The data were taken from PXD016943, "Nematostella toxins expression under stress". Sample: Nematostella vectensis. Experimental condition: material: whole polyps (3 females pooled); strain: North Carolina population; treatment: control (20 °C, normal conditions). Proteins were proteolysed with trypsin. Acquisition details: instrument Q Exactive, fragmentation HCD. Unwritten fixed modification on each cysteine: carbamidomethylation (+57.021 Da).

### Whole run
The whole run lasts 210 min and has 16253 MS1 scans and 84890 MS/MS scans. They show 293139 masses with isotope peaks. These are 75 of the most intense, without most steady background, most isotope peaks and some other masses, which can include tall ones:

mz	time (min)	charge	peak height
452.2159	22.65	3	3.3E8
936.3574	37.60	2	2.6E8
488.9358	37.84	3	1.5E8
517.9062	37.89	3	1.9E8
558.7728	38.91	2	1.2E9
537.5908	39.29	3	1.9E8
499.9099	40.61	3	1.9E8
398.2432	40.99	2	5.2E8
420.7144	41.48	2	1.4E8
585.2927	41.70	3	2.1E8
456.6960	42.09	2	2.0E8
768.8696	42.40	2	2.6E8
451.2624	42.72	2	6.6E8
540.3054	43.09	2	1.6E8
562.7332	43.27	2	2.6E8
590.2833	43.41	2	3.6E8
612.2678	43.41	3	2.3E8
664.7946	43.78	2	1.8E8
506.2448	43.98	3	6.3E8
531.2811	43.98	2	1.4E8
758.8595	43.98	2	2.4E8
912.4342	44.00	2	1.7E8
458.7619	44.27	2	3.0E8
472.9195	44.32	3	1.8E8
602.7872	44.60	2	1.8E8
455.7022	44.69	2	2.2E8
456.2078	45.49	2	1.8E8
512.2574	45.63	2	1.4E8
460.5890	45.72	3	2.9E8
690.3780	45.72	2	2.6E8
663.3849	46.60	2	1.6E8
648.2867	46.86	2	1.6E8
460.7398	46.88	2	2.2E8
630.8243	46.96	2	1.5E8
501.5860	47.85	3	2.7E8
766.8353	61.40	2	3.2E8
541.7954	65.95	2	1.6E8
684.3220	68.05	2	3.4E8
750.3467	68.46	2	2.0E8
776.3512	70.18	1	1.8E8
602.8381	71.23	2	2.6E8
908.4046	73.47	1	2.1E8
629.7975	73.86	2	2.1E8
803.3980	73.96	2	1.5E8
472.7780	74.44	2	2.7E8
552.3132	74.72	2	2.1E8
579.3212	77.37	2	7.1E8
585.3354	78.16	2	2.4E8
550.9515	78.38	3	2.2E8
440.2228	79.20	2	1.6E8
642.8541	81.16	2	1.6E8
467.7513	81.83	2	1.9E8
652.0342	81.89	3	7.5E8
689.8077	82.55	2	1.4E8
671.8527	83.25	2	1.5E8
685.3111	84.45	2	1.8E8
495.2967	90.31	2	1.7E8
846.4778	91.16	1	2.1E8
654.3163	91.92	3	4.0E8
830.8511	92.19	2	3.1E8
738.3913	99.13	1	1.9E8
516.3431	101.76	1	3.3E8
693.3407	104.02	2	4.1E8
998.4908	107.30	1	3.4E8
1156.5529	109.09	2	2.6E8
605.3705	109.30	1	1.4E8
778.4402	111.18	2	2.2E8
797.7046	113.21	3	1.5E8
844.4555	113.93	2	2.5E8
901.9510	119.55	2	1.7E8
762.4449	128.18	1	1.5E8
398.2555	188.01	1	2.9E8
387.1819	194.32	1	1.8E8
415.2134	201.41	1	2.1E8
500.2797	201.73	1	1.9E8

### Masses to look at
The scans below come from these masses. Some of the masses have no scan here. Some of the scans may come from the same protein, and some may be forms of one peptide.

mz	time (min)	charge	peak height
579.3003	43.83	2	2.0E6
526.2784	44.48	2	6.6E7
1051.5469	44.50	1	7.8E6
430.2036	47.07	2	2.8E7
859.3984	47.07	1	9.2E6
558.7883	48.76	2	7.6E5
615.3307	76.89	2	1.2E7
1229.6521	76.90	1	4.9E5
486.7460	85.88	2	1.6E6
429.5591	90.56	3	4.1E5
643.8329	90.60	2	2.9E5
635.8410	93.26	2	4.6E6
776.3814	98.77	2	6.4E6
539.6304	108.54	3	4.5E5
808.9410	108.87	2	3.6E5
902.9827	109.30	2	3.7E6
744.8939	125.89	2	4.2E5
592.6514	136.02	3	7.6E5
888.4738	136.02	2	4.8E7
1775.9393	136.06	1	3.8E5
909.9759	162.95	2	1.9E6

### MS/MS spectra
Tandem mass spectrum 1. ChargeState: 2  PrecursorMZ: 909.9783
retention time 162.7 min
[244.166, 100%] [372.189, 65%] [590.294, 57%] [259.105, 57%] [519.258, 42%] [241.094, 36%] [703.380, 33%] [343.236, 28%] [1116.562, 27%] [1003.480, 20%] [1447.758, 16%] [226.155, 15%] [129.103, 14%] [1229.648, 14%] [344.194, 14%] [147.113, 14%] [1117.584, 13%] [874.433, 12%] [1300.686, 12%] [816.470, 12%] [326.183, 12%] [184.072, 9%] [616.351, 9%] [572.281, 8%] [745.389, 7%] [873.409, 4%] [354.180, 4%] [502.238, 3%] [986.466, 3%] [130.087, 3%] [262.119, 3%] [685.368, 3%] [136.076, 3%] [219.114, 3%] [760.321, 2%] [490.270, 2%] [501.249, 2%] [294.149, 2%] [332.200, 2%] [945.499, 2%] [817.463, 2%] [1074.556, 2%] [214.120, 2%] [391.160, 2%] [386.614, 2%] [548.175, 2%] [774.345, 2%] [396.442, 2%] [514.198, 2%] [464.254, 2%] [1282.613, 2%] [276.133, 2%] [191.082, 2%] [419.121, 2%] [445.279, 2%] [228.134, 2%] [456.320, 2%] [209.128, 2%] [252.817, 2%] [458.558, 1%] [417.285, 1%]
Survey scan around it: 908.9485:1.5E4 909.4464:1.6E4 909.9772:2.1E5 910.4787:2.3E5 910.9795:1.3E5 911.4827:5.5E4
Marked peaks: 147.113 (y1+) | 244.166 (y2+) | 343.236 (y3+) | 456.320 (y4+) | 616.351 (y5+) | 745.389 (y6+) | 874.433 (y7+) | 1003.480 (y8+) | 502.238 (y8++) | 1116.562 (y9+) | 1229.648 (y10+) | 1300.686 (y11+) | 1447.758 (y12+) | 259.105 (b3+) | 372.189 (b4+) | 519.258 (b5+) | 590.294 (b6+) | 703.380 (b7+) | 816.470 (b8+) | 945.499 (b9+) | 1074.556 (b10+) | 129.103 (y1-H2O+) | 130.087 (y1-NH3+) | 226.155 (y2-H2O+) | 184.072 (b2-H2O+) | 241.094 (b3-H2O+) | 354.180 (b4-H2O+) | 501.249 (b5-H2O+) | 572.281 (b6-H2O+) | 685.368 (b7-H2O+) | 344.194 (a4+) | 219.114 (int. FA) | 332.200 (int. IFA) | 419.121 (int. EEC) | 445.279 (int. IFAI)
Best match: [+43.0058]-GTGIFAILEEECIVPK (0.90)
Protein: Myosin motor domain-containing protein (NEMVEDRAFT_v1g4553, A7RUF9)

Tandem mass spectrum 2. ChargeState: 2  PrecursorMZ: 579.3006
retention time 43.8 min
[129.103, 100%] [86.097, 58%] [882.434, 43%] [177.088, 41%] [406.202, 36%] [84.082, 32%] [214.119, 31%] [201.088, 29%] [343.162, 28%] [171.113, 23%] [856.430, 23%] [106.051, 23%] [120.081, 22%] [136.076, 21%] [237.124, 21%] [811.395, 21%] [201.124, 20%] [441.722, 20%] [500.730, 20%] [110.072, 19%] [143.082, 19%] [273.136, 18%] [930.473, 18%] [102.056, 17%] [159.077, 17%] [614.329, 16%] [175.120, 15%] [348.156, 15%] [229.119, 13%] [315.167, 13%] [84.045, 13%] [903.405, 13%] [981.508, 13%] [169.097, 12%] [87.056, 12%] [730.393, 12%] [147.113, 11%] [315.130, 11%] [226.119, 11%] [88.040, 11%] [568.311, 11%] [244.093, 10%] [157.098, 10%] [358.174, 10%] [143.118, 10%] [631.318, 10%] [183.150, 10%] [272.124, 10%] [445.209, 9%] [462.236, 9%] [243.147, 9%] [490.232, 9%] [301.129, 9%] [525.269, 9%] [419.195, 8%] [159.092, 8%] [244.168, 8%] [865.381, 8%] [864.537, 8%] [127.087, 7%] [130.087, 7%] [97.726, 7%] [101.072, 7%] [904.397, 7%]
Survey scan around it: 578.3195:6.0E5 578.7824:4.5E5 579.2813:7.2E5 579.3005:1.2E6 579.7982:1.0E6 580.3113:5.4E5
Marked peaks: 106.051 (y1+) | 177.088 (y2+) | 243.147 (b2+) | 358.174 (b3+) | 568.311 (b5+) | 811.395 (b7+) | 406.202 (b7++) | 882.434 (b8+) | 441.722 (b8++) | 981.508 (b9+) | 88.040 (y1-H2O+) | 159.077 (y2-H2O+) | 226.119 (b2-NH3+) | 87.056 (a1+) | 315.130 (int. NEA) | 525.269 (int. PINEA) | 84.045 (immonium E-H2O) | 84.082 (immonium K-NH3) | 86.097 (immonium L/I) | 102.056 (immonium E)
Best match: NKDPINEAVAS (0.99)
Protein: Myosin motor domain-containing protein (NEMVEDRAFT_v1g4553, A7RUF9)

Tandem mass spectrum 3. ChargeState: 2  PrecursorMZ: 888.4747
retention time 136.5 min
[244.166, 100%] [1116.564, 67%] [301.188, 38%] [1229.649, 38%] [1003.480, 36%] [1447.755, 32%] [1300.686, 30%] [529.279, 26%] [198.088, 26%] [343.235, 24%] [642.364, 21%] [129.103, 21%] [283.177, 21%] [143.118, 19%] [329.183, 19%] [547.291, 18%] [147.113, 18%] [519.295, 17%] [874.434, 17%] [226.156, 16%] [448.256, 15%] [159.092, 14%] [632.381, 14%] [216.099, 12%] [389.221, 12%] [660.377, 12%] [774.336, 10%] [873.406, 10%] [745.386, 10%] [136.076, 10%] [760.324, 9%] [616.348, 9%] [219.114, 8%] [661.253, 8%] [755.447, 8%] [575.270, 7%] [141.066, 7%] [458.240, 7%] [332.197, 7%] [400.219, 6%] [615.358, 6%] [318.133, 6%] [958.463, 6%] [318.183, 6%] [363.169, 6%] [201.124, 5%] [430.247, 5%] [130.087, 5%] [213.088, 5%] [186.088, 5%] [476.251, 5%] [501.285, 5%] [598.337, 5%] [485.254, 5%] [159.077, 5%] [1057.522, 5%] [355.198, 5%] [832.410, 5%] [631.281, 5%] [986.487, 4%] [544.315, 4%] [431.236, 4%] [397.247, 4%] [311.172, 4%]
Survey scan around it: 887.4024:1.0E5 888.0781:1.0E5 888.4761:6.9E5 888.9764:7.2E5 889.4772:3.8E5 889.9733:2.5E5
Compared with scan 1, the neutral mass is about 43.01 Da lighter. Shared peaks include scan 1's y3+, y5+, y7+, y8+, y9+, y10+, y11+ and y12+. Moved by the same mass: scan 1's b3+ to 216.099, b4+ to 329.183, b5+ to 476.251, b6+ to 547.291, b7+ to 660.377.
Marked peaks: 147.113 (y1+) | 244.166 (y2+) | 343.235 (y3+) | 616.348 (y5+) | 874.434 (y7+) | 1003.480 (y8+) | 1116.564 (y9+) | 1229.649 (y10+) | 1300.686 (y11+) | 1447.755 (y12+) | 159.077 (b2+) | 216.099 (b3+) | 329.183 (b4+) | 476.251 (b5+) | 547.291 (b6+) | 660.377 (b7+) | 129.103 (y1-H2O+) | 130.087 (y1-NH3+) | 226.156 (y2-H2O+) | 141.066 (b2-H2O+) | 198.088 (b3-H2O+) | 311.172 (b4-H2O+) | 458.240 (b5-H2O+) | 529.279 (b6-H2O+) | 642.364 (b7-H2O+) | 755.447 (b8-H2O+) | 301.188 (a4+) | 448.256 (a5+) | 519.295 (a6+) | 632.381 (a7+) | 219.114 (int. FA) | 318.183 (int. GIF) | 332.197 (int. IFA) | 389.221 (int. GIFA)
Best match: GTGIFAILEEECIVPK (0.99)
Protein: Myosin motor domain-containing protein (NEMVEDRAFT_v1g4553, A7RUF9)

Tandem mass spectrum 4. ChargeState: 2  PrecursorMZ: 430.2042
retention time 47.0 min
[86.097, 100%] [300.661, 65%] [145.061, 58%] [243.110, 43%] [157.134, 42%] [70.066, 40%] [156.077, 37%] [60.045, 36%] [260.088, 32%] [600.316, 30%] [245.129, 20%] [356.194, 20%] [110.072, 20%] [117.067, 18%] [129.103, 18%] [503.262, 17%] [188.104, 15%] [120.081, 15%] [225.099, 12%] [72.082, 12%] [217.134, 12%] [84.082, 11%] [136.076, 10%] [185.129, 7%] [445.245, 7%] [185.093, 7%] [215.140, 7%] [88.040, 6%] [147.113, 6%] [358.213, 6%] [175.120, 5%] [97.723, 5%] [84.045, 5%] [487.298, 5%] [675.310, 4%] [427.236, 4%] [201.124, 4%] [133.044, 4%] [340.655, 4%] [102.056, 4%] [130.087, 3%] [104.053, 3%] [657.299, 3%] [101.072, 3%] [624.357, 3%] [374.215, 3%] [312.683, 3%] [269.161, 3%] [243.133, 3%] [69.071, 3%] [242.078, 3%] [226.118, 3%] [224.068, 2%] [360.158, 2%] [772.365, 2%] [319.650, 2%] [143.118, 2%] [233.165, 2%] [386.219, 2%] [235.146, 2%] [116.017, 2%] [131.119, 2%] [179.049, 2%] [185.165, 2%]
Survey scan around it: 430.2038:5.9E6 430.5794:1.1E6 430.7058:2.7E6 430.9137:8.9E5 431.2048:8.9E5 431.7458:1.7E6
Marked peaks: 156.077 (y1+) | 243.110 (y2+) | 356.194 (y3+) | 503.262 (y4+) | 600.316 (y5+) | 300.661 (y5++) | 772.365 (y7+) | 145.061 (b2+) | 260.088 (b3+) | 225.099 (y2-H2O+) | 242.078 (b3-H2O+) | 60.045 (a1+) | 117.067 (a2+) | 201.124 (int. IS) | 217.134 (int. PF-CO) | 245.129 (int. PF) | 358.213 (int. PFI) | 360.158 (int. DPF) | 445.245 (int. PFIS) | 70.066 (immonium P) | 86.097 (immonium L/I) | 88.040 (immonium D) | 110.072 (immonium H) | 120.081 (immonium F)
Best match: SGDPFISH (0.99)
Protein: Myosin motor domain-containing protein (NEMVEDRAFT_v1g4553, A7RUF9)

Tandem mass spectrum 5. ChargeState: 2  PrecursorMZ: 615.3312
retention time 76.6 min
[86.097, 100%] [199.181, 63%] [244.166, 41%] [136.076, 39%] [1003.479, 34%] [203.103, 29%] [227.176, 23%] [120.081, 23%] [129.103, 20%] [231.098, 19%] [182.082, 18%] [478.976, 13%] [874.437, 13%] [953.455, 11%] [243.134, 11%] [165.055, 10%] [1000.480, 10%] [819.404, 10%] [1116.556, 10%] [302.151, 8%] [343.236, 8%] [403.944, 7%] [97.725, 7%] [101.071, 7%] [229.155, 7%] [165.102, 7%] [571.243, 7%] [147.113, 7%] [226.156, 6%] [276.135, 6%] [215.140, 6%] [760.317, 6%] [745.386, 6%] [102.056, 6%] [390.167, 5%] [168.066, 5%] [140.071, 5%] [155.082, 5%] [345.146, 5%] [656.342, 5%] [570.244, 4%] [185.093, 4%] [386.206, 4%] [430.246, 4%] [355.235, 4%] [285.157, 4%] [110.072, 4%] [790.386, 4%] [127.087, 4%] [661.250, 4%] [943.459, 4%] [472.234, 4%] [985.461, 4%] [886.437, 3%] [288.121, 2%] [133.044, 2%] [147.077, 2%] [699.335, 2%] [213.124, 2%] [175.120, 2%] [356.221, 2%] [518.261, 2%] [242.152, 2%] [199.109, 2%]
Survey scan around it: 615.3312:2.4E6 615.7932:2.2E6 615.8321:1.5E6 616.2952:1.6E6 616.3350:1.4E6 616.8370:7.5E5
Against scan 3, the neutral mass is about 546.29 Da lighter. The peaks in common include scan 3's y1+, y2+, y3+, y7+, y8+ and y9+.
Marked peaks: 147.113 (y1+) | 244.166 (y2+) | 343.236 (y3+) | 745.386 (y6+) | 874.437 (y7+) | 1003.479 (y8+) | 1116.556 (y9+) | 227.176 (b2+) | 356.221 (b3+) | 129.103 (y1-H2O+) | 226.156 (y2-H2O+) | 985.461 (y8-H2O+) | 199.181 (a2+) | 215.140 (int. LE-CO) | 243.134 (int. LE) | 86.097 (immonium L/I) | 102.056 (immonium E) | 133.044 (immonium C(cam))
Best match: ILEEECIVPK (0.99)
Protein: Myosin motor domain-containing protein (NEMVEDRAFT_v1g4553, A7RUF9)

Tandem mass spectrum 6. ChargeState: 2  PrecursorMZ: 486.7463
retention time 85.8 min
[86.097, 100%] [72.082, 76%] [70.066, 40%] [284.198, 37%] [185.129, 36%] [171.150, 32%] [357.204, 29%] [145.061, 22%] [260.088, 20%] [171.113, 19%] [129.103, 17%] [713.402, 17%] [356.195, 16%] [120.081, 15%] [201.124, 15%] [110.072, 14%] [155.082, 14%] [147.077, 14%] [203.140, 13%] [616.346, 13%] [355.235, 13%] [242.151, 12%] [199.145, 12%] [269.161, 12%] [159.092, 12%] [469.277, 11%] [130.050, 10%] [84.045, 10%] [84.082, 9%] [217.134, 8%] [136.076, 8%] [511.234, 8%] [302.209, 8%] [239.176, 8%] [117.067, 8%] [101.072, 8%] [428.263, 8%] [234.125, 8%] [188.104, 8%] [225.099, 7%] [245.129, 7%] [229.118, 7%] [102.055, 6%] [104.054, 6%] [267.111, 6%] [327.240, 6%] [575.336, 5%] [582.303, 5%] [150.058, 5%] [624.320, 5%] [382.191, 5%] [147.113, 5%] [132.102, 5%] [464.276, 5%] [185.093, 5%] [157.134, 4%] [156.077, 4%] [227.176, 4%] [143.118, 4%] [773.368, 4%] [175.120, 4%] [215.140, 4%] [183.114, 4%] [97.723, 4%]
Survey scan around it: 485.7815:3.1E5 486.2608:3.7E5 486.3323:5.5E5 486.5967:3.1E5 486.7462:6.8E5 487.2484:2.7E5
Against scan 4, the neutral mass is about 113.08 Da heavier. Shared peaks include that scan's b2+ and b3+. Shifted by that mass: that scan's y1+ to 269.161 (y2+ here), y2+ to 356.195 (y3+ here), y3+ to 469.277 (y4+ here), y4+ to 616.346 (y5+ here), y5+ to 713.402 (y6+ here).
Marked peaks: 132.102 (y1+) | 269.161 (y2+) | 356.195 (y3+) | 469.277 (y4+) | 616.346 (y5+) | 713.402 (y6+) | 357.204 (y6++) | 145.061 (b2+) | 260.088 (b3+) | 117.067 (a2+) | 582.303 (int. PFISH) | 70.066 (immonium P) | 86.097 (immonium L/I) | 110.072 (immonium H) | 120.081 (immonium F)
Best match: SGDPFISHL (0.99)
Protein: Myosin motor domain-containing protein (NEMVEDRAFT_v1g4553, A7RUF9)

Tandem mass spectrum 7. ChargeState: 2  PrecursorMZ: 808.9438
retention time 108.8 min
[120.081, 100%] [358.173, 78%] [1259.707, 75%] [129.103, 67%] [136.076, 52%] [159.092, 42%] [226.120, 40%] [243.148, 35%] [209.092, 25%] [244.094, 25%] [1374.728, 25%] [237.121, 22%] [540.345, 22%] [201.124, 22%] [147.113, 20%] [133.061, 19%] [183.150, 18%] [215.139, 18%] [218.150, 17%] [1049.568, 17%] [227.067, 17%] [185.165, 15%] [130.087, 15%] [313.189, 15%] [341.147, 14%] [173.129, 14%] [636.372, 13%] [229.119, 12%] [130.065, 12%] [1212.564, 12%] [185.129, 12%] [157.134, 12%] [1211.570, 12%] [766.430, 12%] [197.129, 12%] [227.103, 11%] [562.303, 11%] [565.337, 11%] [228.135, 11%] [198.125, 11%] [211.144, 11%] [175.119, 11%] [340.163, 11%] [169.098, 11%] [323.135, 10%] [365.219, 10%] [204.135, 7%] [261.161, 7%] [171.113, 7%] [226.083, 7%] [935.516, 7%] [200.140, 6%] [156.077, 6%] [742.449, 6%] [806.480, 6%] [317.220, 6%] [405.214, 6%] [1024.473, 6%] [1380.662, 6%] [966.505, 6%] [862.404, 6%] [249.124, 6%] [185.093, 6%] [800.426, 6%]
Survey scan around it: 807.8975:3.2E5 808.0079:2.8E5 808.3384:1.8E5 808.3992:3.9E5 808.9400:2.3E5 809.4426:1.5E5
Compared with scan 2, this peptide measures about 459.29 Da heavier. Recurring here: scan 2's b2+ and b3+. Moved by the same mass: scan 2's y1+ to 565.337 (y5+ here), y2+ to 636.372 (y6+ here).
Marked peaks: 147.113 (y1+) | 218.150 (y2+) | 365.219 (y3+) | 565.337 (y5+) | 636.372 (y6+) | 806.480 (y8+) | 935.516 (y9+) | 1049.568 (y10+) | 1259.707 (y12+) | 1374.728 (y13+) | 243.148 (b2+) | 358.173 (b3+) | 129.103 (y1-H2O+) | 130.087 (y1-NH3+) | 200.140 (y2-H2O+) | 201.124 (y2-NH3+) | 226.120 (b2-NH3+) | 340.163 (b3-H2O+) | 341.147 (b3-NH3+) | 800.426 (p-NH3++) | 171.113 (int. AV) | 183.150 (int. PI-CO) | 211.144 (int. PI) | 226.083 (int. NE-H2O) | 228.135 (int. IN) | 244.094 (int. NE) | 261.161 (int. LF) | 120.081 (immonium F)
Best match: NKDPINEAVASLFAK (0.99)
Protein: Myosin motor domain-containing protein (NEMVEDRAFT_v1g4553, A7RUF9)

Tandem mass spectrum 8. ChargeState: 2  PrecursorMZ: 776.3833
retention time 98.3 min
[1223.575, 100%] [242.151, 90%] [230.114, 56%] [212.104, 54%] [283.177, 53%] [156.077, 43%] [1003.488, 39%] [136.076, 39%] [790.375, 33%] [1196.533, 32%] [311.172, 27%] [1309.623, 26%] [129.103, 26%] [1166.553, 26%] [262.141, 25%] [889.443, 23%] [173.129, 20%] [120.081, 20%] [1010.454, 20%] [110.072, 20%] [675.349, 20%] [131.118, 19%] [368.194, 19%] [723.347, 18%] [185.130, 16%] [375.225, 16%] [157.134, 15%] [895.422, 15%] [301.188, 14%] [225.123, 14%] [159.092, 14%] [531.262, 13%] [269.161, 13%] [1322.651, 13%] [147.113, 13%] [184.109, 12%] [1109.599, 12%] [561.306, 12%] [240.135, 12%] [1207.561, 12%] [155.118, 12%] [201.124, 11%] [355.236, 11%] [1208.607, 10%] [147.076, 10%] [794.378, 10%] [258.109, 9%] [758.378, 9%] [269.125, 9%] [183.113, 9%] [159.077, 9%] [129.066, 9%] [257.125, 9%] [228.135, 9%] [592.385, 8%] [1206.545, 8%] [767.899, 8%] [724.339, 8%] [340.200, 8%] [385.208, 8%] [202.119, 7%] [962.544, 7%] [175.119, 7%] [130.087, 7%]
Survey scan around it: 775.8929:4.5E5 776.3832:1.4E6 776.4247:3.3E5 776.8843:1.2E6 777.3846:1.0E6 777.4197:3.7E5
Marked peaks: 147.113 (y1+) | 262.141 (y2+) | 375.225 (y3+) | 561.306 (y4+) | 675.349 (y5+) | 790.375 (y6+) | 889.443 (y7+) | 1003.488 (y8+) | 1166.553 (y9+) | 1223.575 (y10+) | 1322.651 (y11+) | 129.066 (b2+) | 230.114 (b3+) | 129.103 (y1-H2O+) | 130.087 (y1-NH3+) | 1206.545 (y10-NH3+) | 212.104 (b3-H2O+) | 311.172 (b4-H2O+) | 368.194 (b5-H2O+) | 531.262 (b6-H2O+) | 202.119 (a3+) | 159.077 (int. GT) | 173.129 (int. TV-CO) | 183.113 (int. TV-H2O) | 201.124 (int. TV) | 136.076 (immonium Y) | 159.092 (immonium W)
Best match: AGTVGYNVDNWLDK (0.99)
Protein: Myosin motor domain-containing protein (NEMVEDRAFT_v1g4553, A7RUF9)

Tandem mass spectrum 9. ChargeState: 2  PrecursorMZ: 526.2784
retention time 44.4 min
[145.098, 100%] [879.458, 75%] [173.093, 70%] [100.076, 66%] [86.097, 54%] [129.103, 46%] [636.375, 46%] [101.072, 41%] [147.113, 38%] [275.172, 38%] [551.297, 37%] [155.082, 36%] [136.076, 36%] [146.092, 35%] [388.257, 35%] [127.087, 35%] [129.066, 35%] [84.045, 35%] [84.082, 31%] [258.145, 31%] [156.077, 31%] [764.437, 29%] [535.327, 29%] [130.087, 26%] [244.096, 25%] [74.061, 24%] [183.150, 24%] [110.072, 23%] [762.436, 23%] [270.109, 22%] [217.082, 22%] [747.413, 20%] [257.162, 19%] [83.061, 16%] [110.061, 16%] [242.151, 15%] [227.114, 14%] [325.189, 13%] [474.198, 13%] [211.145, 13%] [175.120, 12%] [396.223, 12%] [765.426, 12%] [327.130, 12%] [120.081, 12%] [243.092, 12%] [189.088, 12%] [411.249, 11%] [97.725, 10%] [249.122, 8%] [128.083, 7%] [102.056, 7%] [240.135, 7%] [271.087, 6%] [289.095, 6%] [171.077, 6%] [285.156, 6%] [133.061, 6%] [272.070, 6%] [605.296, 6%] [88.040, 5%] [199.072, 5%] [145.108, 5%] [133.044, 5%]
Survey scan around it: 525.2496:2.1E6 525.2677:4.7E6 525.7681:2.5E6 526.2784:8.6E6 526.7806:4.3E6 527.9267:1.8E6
Marked peaks: 147.113 (y1+) | 275.172 (y2+) | 388.257 (y3+) | 535.327 (y4+) | 636.375 (y5+) | 764.437 (y6+) | 879.458 (y7+) | 173.093 (b2+) | 129.103 (y1-H2O+) | 130.087 (y1-NH3+) | 257.162 (y2-H2O+) | 258.145 (y2-NH3+) | 747.413 (y6-NH3+) | 155.082 (b2-H2O+) | 270.109 (b3-H2O+) | 145.098 (a2+) | 189.088 (int. TD-CO) | 199.072 (int. TD-H2O) | 217.082 (int. TD) | 242.151 (int. LQ) | 244.096 (int. DQ) | 249.122 (int. TF) | 74.061 (immonium T) | 84.045 (immonium Q-NH3) | 84.082 (immonium K-NH3) | 86.097 (immonium L/I) | 88.040 (immonium D) | 101.072 (immonium Q) | 120.081 (immonium F)
Best match: ATDQTFLQK (0.99)
Protein: Myosin motor domain-containing protein (NEMVEDRAFT_v1g4553, A7RUF9)

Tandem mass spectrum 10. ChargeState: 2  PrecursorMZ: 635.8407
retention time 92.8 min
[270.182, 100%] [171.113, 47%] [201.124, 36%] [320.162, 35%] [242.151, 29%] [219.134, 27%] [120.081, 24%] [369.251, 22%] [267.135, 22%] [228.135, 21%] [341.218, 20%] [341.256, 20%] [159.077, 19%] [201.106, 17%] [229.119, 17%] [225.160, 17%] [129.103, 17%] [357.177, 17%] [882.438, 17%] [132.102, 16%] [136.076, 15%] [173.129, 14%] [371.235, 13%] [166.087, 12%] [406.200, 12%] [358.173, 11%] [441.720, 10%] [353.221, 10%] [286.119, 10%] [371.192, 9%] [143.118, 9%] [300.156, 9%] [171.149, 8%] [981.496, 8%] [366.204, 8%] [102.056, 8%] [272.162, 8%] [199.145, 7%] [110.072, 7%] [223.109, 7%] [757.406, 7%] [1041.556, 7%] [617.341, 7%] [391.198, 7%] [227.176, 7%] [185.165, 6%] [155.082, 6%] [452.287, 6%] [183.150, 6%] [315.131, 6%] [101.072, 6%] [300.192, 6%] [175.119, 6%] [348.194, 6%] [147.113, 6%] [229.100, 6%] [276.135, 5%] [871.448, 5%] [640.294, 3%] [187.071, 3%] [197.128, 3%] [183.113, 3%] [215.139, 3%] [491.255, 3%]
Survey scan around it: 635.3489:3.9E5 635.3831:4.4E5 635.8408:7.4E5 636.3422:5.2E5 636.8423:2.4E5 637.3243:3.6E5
Compared with scan 2, this peptide measures about 113.08 Da heavier. Shared peaks include that scan's b3+, b7++, b8+, b8++ and b9+. Moved by the same mass: that scan's y1+ to 219.134 (y2+ here).
Marked peaks: 132.102 (y1+) | 219.134 (y2+) | 358.173 (b3+) | 406.200 (b7++) | 882.438 (b8+) | 441.720 (b8++) | 981.496 (b9+) | 491.255 (b9++) | 201.124 (y2-H2O+) | 272.162 (y3-H2O+) | 371.235 (y4-H2O+) | 102.056 (immonium E)
Best match: NKDPINEAVASL (0.99)
Protein: Myosin motor domain-containing protein (NEMVEDRAFT_v1g4553, A7RUF9)

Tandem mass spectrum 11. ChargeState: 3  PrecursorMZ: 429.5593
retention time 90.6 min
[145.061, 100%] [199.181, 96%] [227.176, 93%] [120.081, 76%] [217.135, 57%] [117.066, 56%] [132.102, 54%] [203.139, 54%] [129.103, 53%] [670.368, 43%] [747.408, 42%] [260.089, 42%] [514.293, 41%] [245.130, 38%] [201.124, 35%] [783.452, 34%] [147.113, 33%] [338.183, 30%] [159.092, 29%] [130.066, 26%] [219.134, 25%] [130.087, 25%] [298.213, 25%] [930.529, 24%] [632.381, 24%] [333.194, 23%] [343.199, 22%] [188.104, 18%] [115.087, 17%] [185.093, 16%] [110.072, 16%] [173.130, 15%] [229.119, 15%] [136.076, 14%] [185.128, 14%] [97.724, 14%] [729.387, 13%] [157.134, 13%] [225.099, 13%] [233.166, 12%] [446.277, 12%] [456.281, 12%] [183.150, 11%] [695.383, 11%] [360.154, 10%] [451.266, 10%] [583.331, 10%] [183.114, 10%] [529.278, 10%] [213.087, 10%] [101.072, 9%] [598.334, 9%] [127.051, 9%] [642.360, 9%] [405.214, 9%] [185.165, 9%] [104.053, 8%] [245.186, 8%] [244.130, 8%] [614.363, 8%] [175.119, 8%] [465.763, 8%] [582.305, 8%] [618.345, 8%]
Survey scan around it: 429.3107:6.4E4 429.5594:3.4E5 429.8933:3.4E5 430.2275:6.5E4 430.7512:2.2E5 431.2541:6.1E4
Compared with scan 6, this peptide measures about 314.18 Da heavier. Recurring here: scan 6's b2+ and b3+. Moved by the same mass: that scan's y1+ to 446.277 (y3+ here), y2+ to 583.331 (y4+ here), y3+ to 670.368 (y5+ here), y4+ to 783.452 (y6+ here), y5+ to 930.529 (y7+ here).
Marked peaks: 147.113 (y1+) | 333.194 (y2+) | 446.277 (y3+) | 583.331 (y4+) | 670.368 (y5+) | 783.452 (y6+) | 930.529 (y7+) | 465.763 (y7++) | 514.293 (y8++) | 343.199 (y8+++) | 145.061 (b2+) | 260.089 (b3+) | 129.103 (y1-H2O+) | 130.087 (y1-NH3+) | 127.051 (b2-H2O+) | 117.066 (a2+) | 338.183 (int. ISH) | 360.154 (int. DPF) | 451.266 (int. ISHL) | 582.305 (int. PFISH) | 110.072 (immonium H) | 120.081 (immonium F) | 159.092 (immonium W)
Best match: SGDPFISHLWK (0.99)
Protein: Myosin motor domain-containing protein (NEMVEDRAFT_v1g4553, A7RUF9)

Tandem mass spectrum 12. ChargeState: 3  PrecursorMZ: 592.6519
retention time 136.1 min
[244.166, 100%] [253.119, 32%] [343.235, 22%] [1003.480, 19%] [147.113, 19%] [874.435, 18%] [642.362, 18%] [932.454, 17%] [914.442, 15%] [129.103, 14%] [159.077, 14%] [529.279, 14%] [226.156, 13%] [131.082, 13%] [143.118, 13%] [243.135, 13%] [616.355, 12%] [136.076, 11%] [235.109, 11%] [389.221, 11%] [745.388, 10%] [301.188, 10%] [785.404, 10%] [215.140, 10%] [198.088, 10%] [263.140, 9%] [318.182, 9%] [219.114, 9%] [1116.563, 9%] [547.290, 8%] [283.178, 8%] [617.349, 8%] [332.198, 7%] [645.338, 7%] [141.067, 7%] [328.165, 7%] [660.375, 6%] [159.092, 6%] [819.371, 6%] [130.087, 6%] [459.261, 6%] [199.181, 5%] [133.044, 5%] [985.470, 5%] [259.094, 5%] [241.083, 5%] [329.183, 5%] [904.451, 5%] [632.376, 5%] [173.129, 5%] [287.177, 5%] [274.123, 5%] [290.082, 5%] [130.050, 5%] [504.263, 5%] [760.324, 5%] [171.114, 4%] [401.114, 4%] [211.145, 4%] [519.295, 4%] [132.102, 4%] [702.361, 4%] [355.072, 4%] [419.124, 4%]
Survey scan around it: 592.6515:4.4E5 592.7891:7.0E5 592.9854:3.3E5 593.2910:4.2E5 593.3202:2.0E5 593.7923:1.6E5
The same neutral mass as scan 3, at another charge and at about the same time. Shared peaks include that scan's b7+, y1+, y2+, y3+, y5+, y7+, y8+ and y9+.
Marked peaks: 147.113 (y1+) | 244.166 (y2+) | 343.235 (y3+) | 616.355 (y5+) | 745.388 (y6+) | 874.435 (y7+) | 1003.480 (y8+) | 1116.563 (y9+) | 159.077 (b2+) | 329.183 (b4+) | 547.290 (b6+) | 660.375 (b7+) | 129.103 (y1-H2O+) | 130.087 (y1-NH3+) | 226.156 (y2-H2O+) | 985.470 (y8-H2O+) | 141.067 (b2-H2O+) | 198.088 (b3-H2O+) | 529.279 (b6-H2O+) | 642.362 (b7-H2O+) | 131.082 (a2+) | 301.188 (a4+) | 519.295 (a6+) | 632.376 (a7+) | 143.118 (int. GI-CO) | 171.114 (int. GI) | 215.140 (int. LE-CO) | 219.114 (int. FA) | 241.083 (int. EE-H2O) | 243.135 (int. LE) | 259.094 (int. EE) | 274.123 (int. CI) | 290.082 (int. EC) | 318.182 (int. GIF) | 332.198 (int. IFA) | 389.221 (int. GIFA) | 401.114 (int. EEC-H2O) | 419.124 (int. EEC) | 133.044 (immonium C(cam))
Best match: GTGIFAILEEECIVPK (0.99)
Protein: Myosin motor domain-containing protein (NEMVEDRAFT_v1g4553, A7RUF9)

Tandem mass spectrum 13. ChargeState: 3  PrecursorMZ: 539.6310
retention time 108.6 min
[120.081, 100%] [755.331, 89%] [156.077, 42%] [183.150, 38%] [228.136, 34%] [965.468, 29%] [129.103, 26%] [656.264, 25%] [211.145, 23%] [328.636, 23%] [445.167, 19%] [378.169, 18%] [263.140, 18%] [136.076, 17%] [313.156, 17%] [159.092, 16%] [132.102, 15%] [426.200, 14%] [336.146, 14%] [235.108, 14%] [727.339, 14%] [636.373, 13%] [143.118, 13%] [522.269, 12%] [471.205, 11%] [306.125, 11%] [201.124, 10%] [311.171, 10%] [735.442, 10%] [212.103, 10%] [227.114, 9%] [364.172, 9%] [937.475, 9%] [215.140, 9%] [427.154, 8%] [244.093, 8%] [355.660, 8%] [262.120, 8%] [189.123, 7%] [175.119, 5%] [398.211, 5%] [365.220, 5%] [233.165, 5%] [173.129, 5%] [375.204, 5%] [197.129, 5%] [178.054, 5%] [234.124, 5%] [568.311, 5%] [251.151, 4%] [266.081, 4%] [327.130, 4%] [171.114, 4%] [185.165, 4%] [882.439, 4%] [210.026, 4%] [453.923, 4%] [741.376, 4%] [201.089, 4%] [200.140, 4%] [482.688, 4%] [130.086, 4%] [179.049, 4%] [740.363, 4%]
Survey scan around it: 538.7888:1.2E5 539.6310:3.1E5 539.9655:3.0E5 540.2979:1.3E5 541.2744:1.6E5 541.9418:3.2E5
Compared with scan 2, the neutral mass is about 459.28 Da heavier. Shared peaks include that scan's b5+ and b8+. Moved by the same mass: scan 2's y2+ to 636.373 (y6+ here).
Marked peaks: 365.220 (y3+) | 636.373 (y6+) | 735.442 (y7+) | 568.311 (b5+) | 882.439 (b8+) | 129.103 (y1-H2O+) | 130.086 (y1-NH3+) | 200.140 (y2-H2O+) | 201.124 (y2-NH3+) | 120.081 (immonium F)
Best match: NKDPINEAVASLFAK (0.90)
Protein: Myosin motor domain-containing protein (NEMVEDRAFT_v1g4553, A7RUF9)

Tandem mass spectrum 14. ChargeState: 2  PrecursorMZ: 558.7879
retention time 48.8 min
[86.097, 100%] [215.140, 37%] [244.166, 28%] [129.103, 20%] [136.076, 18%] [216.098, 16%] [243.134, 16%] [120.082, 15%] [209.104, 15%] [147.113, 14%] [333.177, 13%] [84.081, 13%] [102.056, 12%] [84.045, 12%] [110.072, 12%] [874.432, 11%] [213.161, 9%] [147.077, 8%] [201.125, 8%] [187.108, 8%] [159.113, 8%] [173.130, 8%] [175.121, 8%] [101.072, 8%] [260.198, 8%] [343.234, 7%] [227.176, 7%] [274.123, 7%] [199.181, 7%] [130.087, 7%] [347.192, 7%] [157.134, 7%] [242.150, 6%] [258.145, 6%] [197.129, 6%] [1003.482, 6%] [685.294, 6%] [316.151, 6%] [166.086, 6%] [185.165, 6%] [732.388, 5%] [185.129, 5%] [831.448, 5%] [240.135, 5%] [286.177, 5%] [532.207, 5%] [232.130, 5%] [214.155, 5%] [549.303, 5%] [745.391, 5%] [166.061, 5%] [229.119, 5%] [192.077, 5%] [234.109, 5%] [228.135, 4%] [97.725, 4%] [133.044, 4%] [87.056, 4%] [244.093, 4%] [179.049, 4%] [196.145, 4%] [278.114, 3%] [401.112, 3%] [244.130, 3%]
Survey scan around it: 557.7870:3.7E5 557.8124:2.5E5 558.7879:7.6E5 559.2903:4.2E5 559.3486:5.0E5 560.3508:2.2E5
Compared with scan 5, this peptide measures about 113.09 Da lighter. Recurring here: that scan's y1+, y2+, y3+, y6+, y7+ and y8+. Moved by the same mass: that scan's b3+ to 243.134 (b2+ here).
Marked peaks: 147.113 (y1+) | 244.166 (y2+) | 343.234 (y3+) | 745.391 (y6+) | 874.432 (y7+) | 1003.482 (y8+) | 243.134 (b2+) | 129.103 (y1-H2O+) | 130.087 (y1-NH3+) | 215.140 (a2+) | 532.207 (int. EECI) | 84.045 (immonium E-H2O) | 84.081 (immonium K-NH3) | 86.097 (immonium L/I) | 102.056 (immonium E) | 133.044 (immonium C(cam))
Best match: LEEECIVPK (0.99)
Protein: Myosin motor domain-containing protein (NEMVEDRAFT_v1g4553, A7RUF9)

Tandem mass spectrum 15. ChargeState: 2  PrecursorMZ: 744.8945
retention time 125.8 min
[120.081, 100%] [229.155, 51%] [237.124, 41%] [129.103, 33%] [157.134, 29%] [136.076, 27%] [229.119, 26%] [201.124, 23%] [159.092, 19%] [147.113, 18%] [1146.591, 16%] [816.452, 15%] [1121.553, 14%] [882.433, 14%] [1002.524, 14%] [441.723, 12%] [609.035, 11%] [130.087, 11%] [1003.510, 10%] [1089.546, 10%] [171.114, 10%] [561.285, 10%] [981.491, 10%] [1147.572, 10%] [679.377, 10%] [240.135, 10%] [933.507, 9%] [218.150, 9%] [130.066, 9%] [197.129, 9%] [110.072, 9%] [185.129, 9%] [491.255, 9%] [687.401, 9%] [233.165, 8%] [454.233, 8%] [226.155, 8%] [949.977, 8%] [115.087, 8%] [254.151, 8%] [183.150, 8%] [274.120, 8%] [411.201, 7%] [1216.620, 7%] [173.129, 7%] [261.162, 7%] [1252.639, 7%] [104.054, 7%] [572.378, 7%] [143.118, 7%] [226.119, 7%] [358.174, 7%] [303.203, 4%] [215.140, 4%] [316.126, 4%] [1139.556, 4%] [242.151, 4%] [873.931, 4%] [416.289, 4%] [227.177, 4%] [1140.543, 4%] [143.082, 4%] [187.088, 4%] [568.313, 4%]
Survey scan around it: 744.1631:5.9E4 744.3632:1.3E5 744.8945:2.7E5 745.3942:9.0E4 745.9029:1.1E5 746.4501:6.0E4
Relative to scan 13, the neutral mass is about 128.10 Da lighter. The peaks in common include that scan's b5+ and b8+. Shifted by that mass: scan 13's y3+ to 237.124 (y2+ here).
Marked peaks: 237.124 (y2+) | 358.174 (b3+) | 568.313 (b5+) | 882.433 (b8+) | 441.723 (b8++) | 981.491 (b9+) | 491.255 (b9++) | 1139.556 (b11+) | 1252.639 (b12+) | 226.119 (b2-NH3+) | 1121.553 (b11-H2O+) | 561.285 (b11-H2O++) | 242.151 (int. AVA) | 454.233 (int. PINE) | 120.081 (immonium F)
Best match: NKDPINEAVASLFA (0.70)
Protein: Myosin motor domain-containing protein (NEMVEDRAFT_v1g4553, A7RUF9), if the peptide is right

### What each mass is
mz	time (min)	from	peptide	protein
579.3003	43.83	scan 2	NKDPINEAVAS	Myosin motor domain-containing protein (A7RUF9)
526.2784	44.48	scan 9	ATDQTFLQK	Myosin motor domain-containing protein (A7RUF9)
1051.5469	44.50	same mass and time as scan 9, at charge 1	ATDQTFLQK	Myosin motor domain-containing protein (A7RUF9)
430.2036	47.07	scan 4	SGDPFISH	Myosin motor domain-containing protein (A7RUF9)
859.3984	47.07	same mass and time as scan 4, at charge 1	SGDPFISH	Myosin motor domain-containing protein (A7RUF9)
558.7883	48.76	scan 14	LEEECIVPK	Myosin motor domain-containing protein (A7RUF9)
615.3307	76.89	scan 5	ILEEECIVPK	Myosin motor domain-containing protein (A7RUF9)
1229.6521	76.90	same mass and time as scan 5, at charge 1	ILEEECIVPK	Myosin motor domain-containing protein (A7RUF9)
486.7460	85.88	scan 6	SGDPFISHL	Myosin motor domain-containing protein (A7RUF9)
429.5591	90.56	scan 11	SGDPFISHLWK	Myosin motor domain-containing protein (A7RUF9)
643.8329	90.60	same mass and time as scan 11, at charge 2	SGDPFISHLWK	Myosin motor domain-containing protein (A7RUF9)
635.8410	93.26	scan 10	NKDPINEAVASL	Myosin motor domain-containing protein (A7RUF9)
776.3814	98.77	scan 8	AGTVGYNVDNWLDK	Myosin motor domain-containing protein (A7RUF9)
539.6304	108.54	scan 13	NKDPINEAVASLFAK	Myosin motor domain-containing protein (A7RUF9)
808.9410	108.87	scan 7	NKDPINEAVASLFAK	Myosin motor domain-containing protein (A7RUF9)
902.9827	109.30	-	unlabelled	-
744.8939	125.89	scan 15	NKDPINEAVASLFA (uncertain)	Myosin motor domain-containing protein (A7RUF9), if the peptide is right
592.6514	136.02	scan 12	GTGIFAILEEECIVPK	Myosin motor domain-containing protein (A7RUF9)
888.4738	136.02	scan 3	GTGIFAILEEECIVPK	Myosin motor domain-containing protein (A7RUF9)
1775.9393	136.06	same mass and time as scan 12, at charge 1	GTGIFAILEEECIVPK	Myosin motor domain-containing protein (A7RUF9)
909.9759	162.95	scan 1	[+43.0058]-GTGIFAILEEECIVPK	Myosin motor domain-containing protein (A7RUF9)

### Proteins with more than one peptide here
- Scans 1, 2, 3, 4, 5, 6, 7, 8, 9, 10, 11, 12, 13 and 14: 11 peptides of Myosin motor domain-containing protein (NEMVEDRAFT_v1g4553, A7RUF9). These scans cover residues 2-26 and 59-98 of its 168 residues. Scan 15 may belong here too.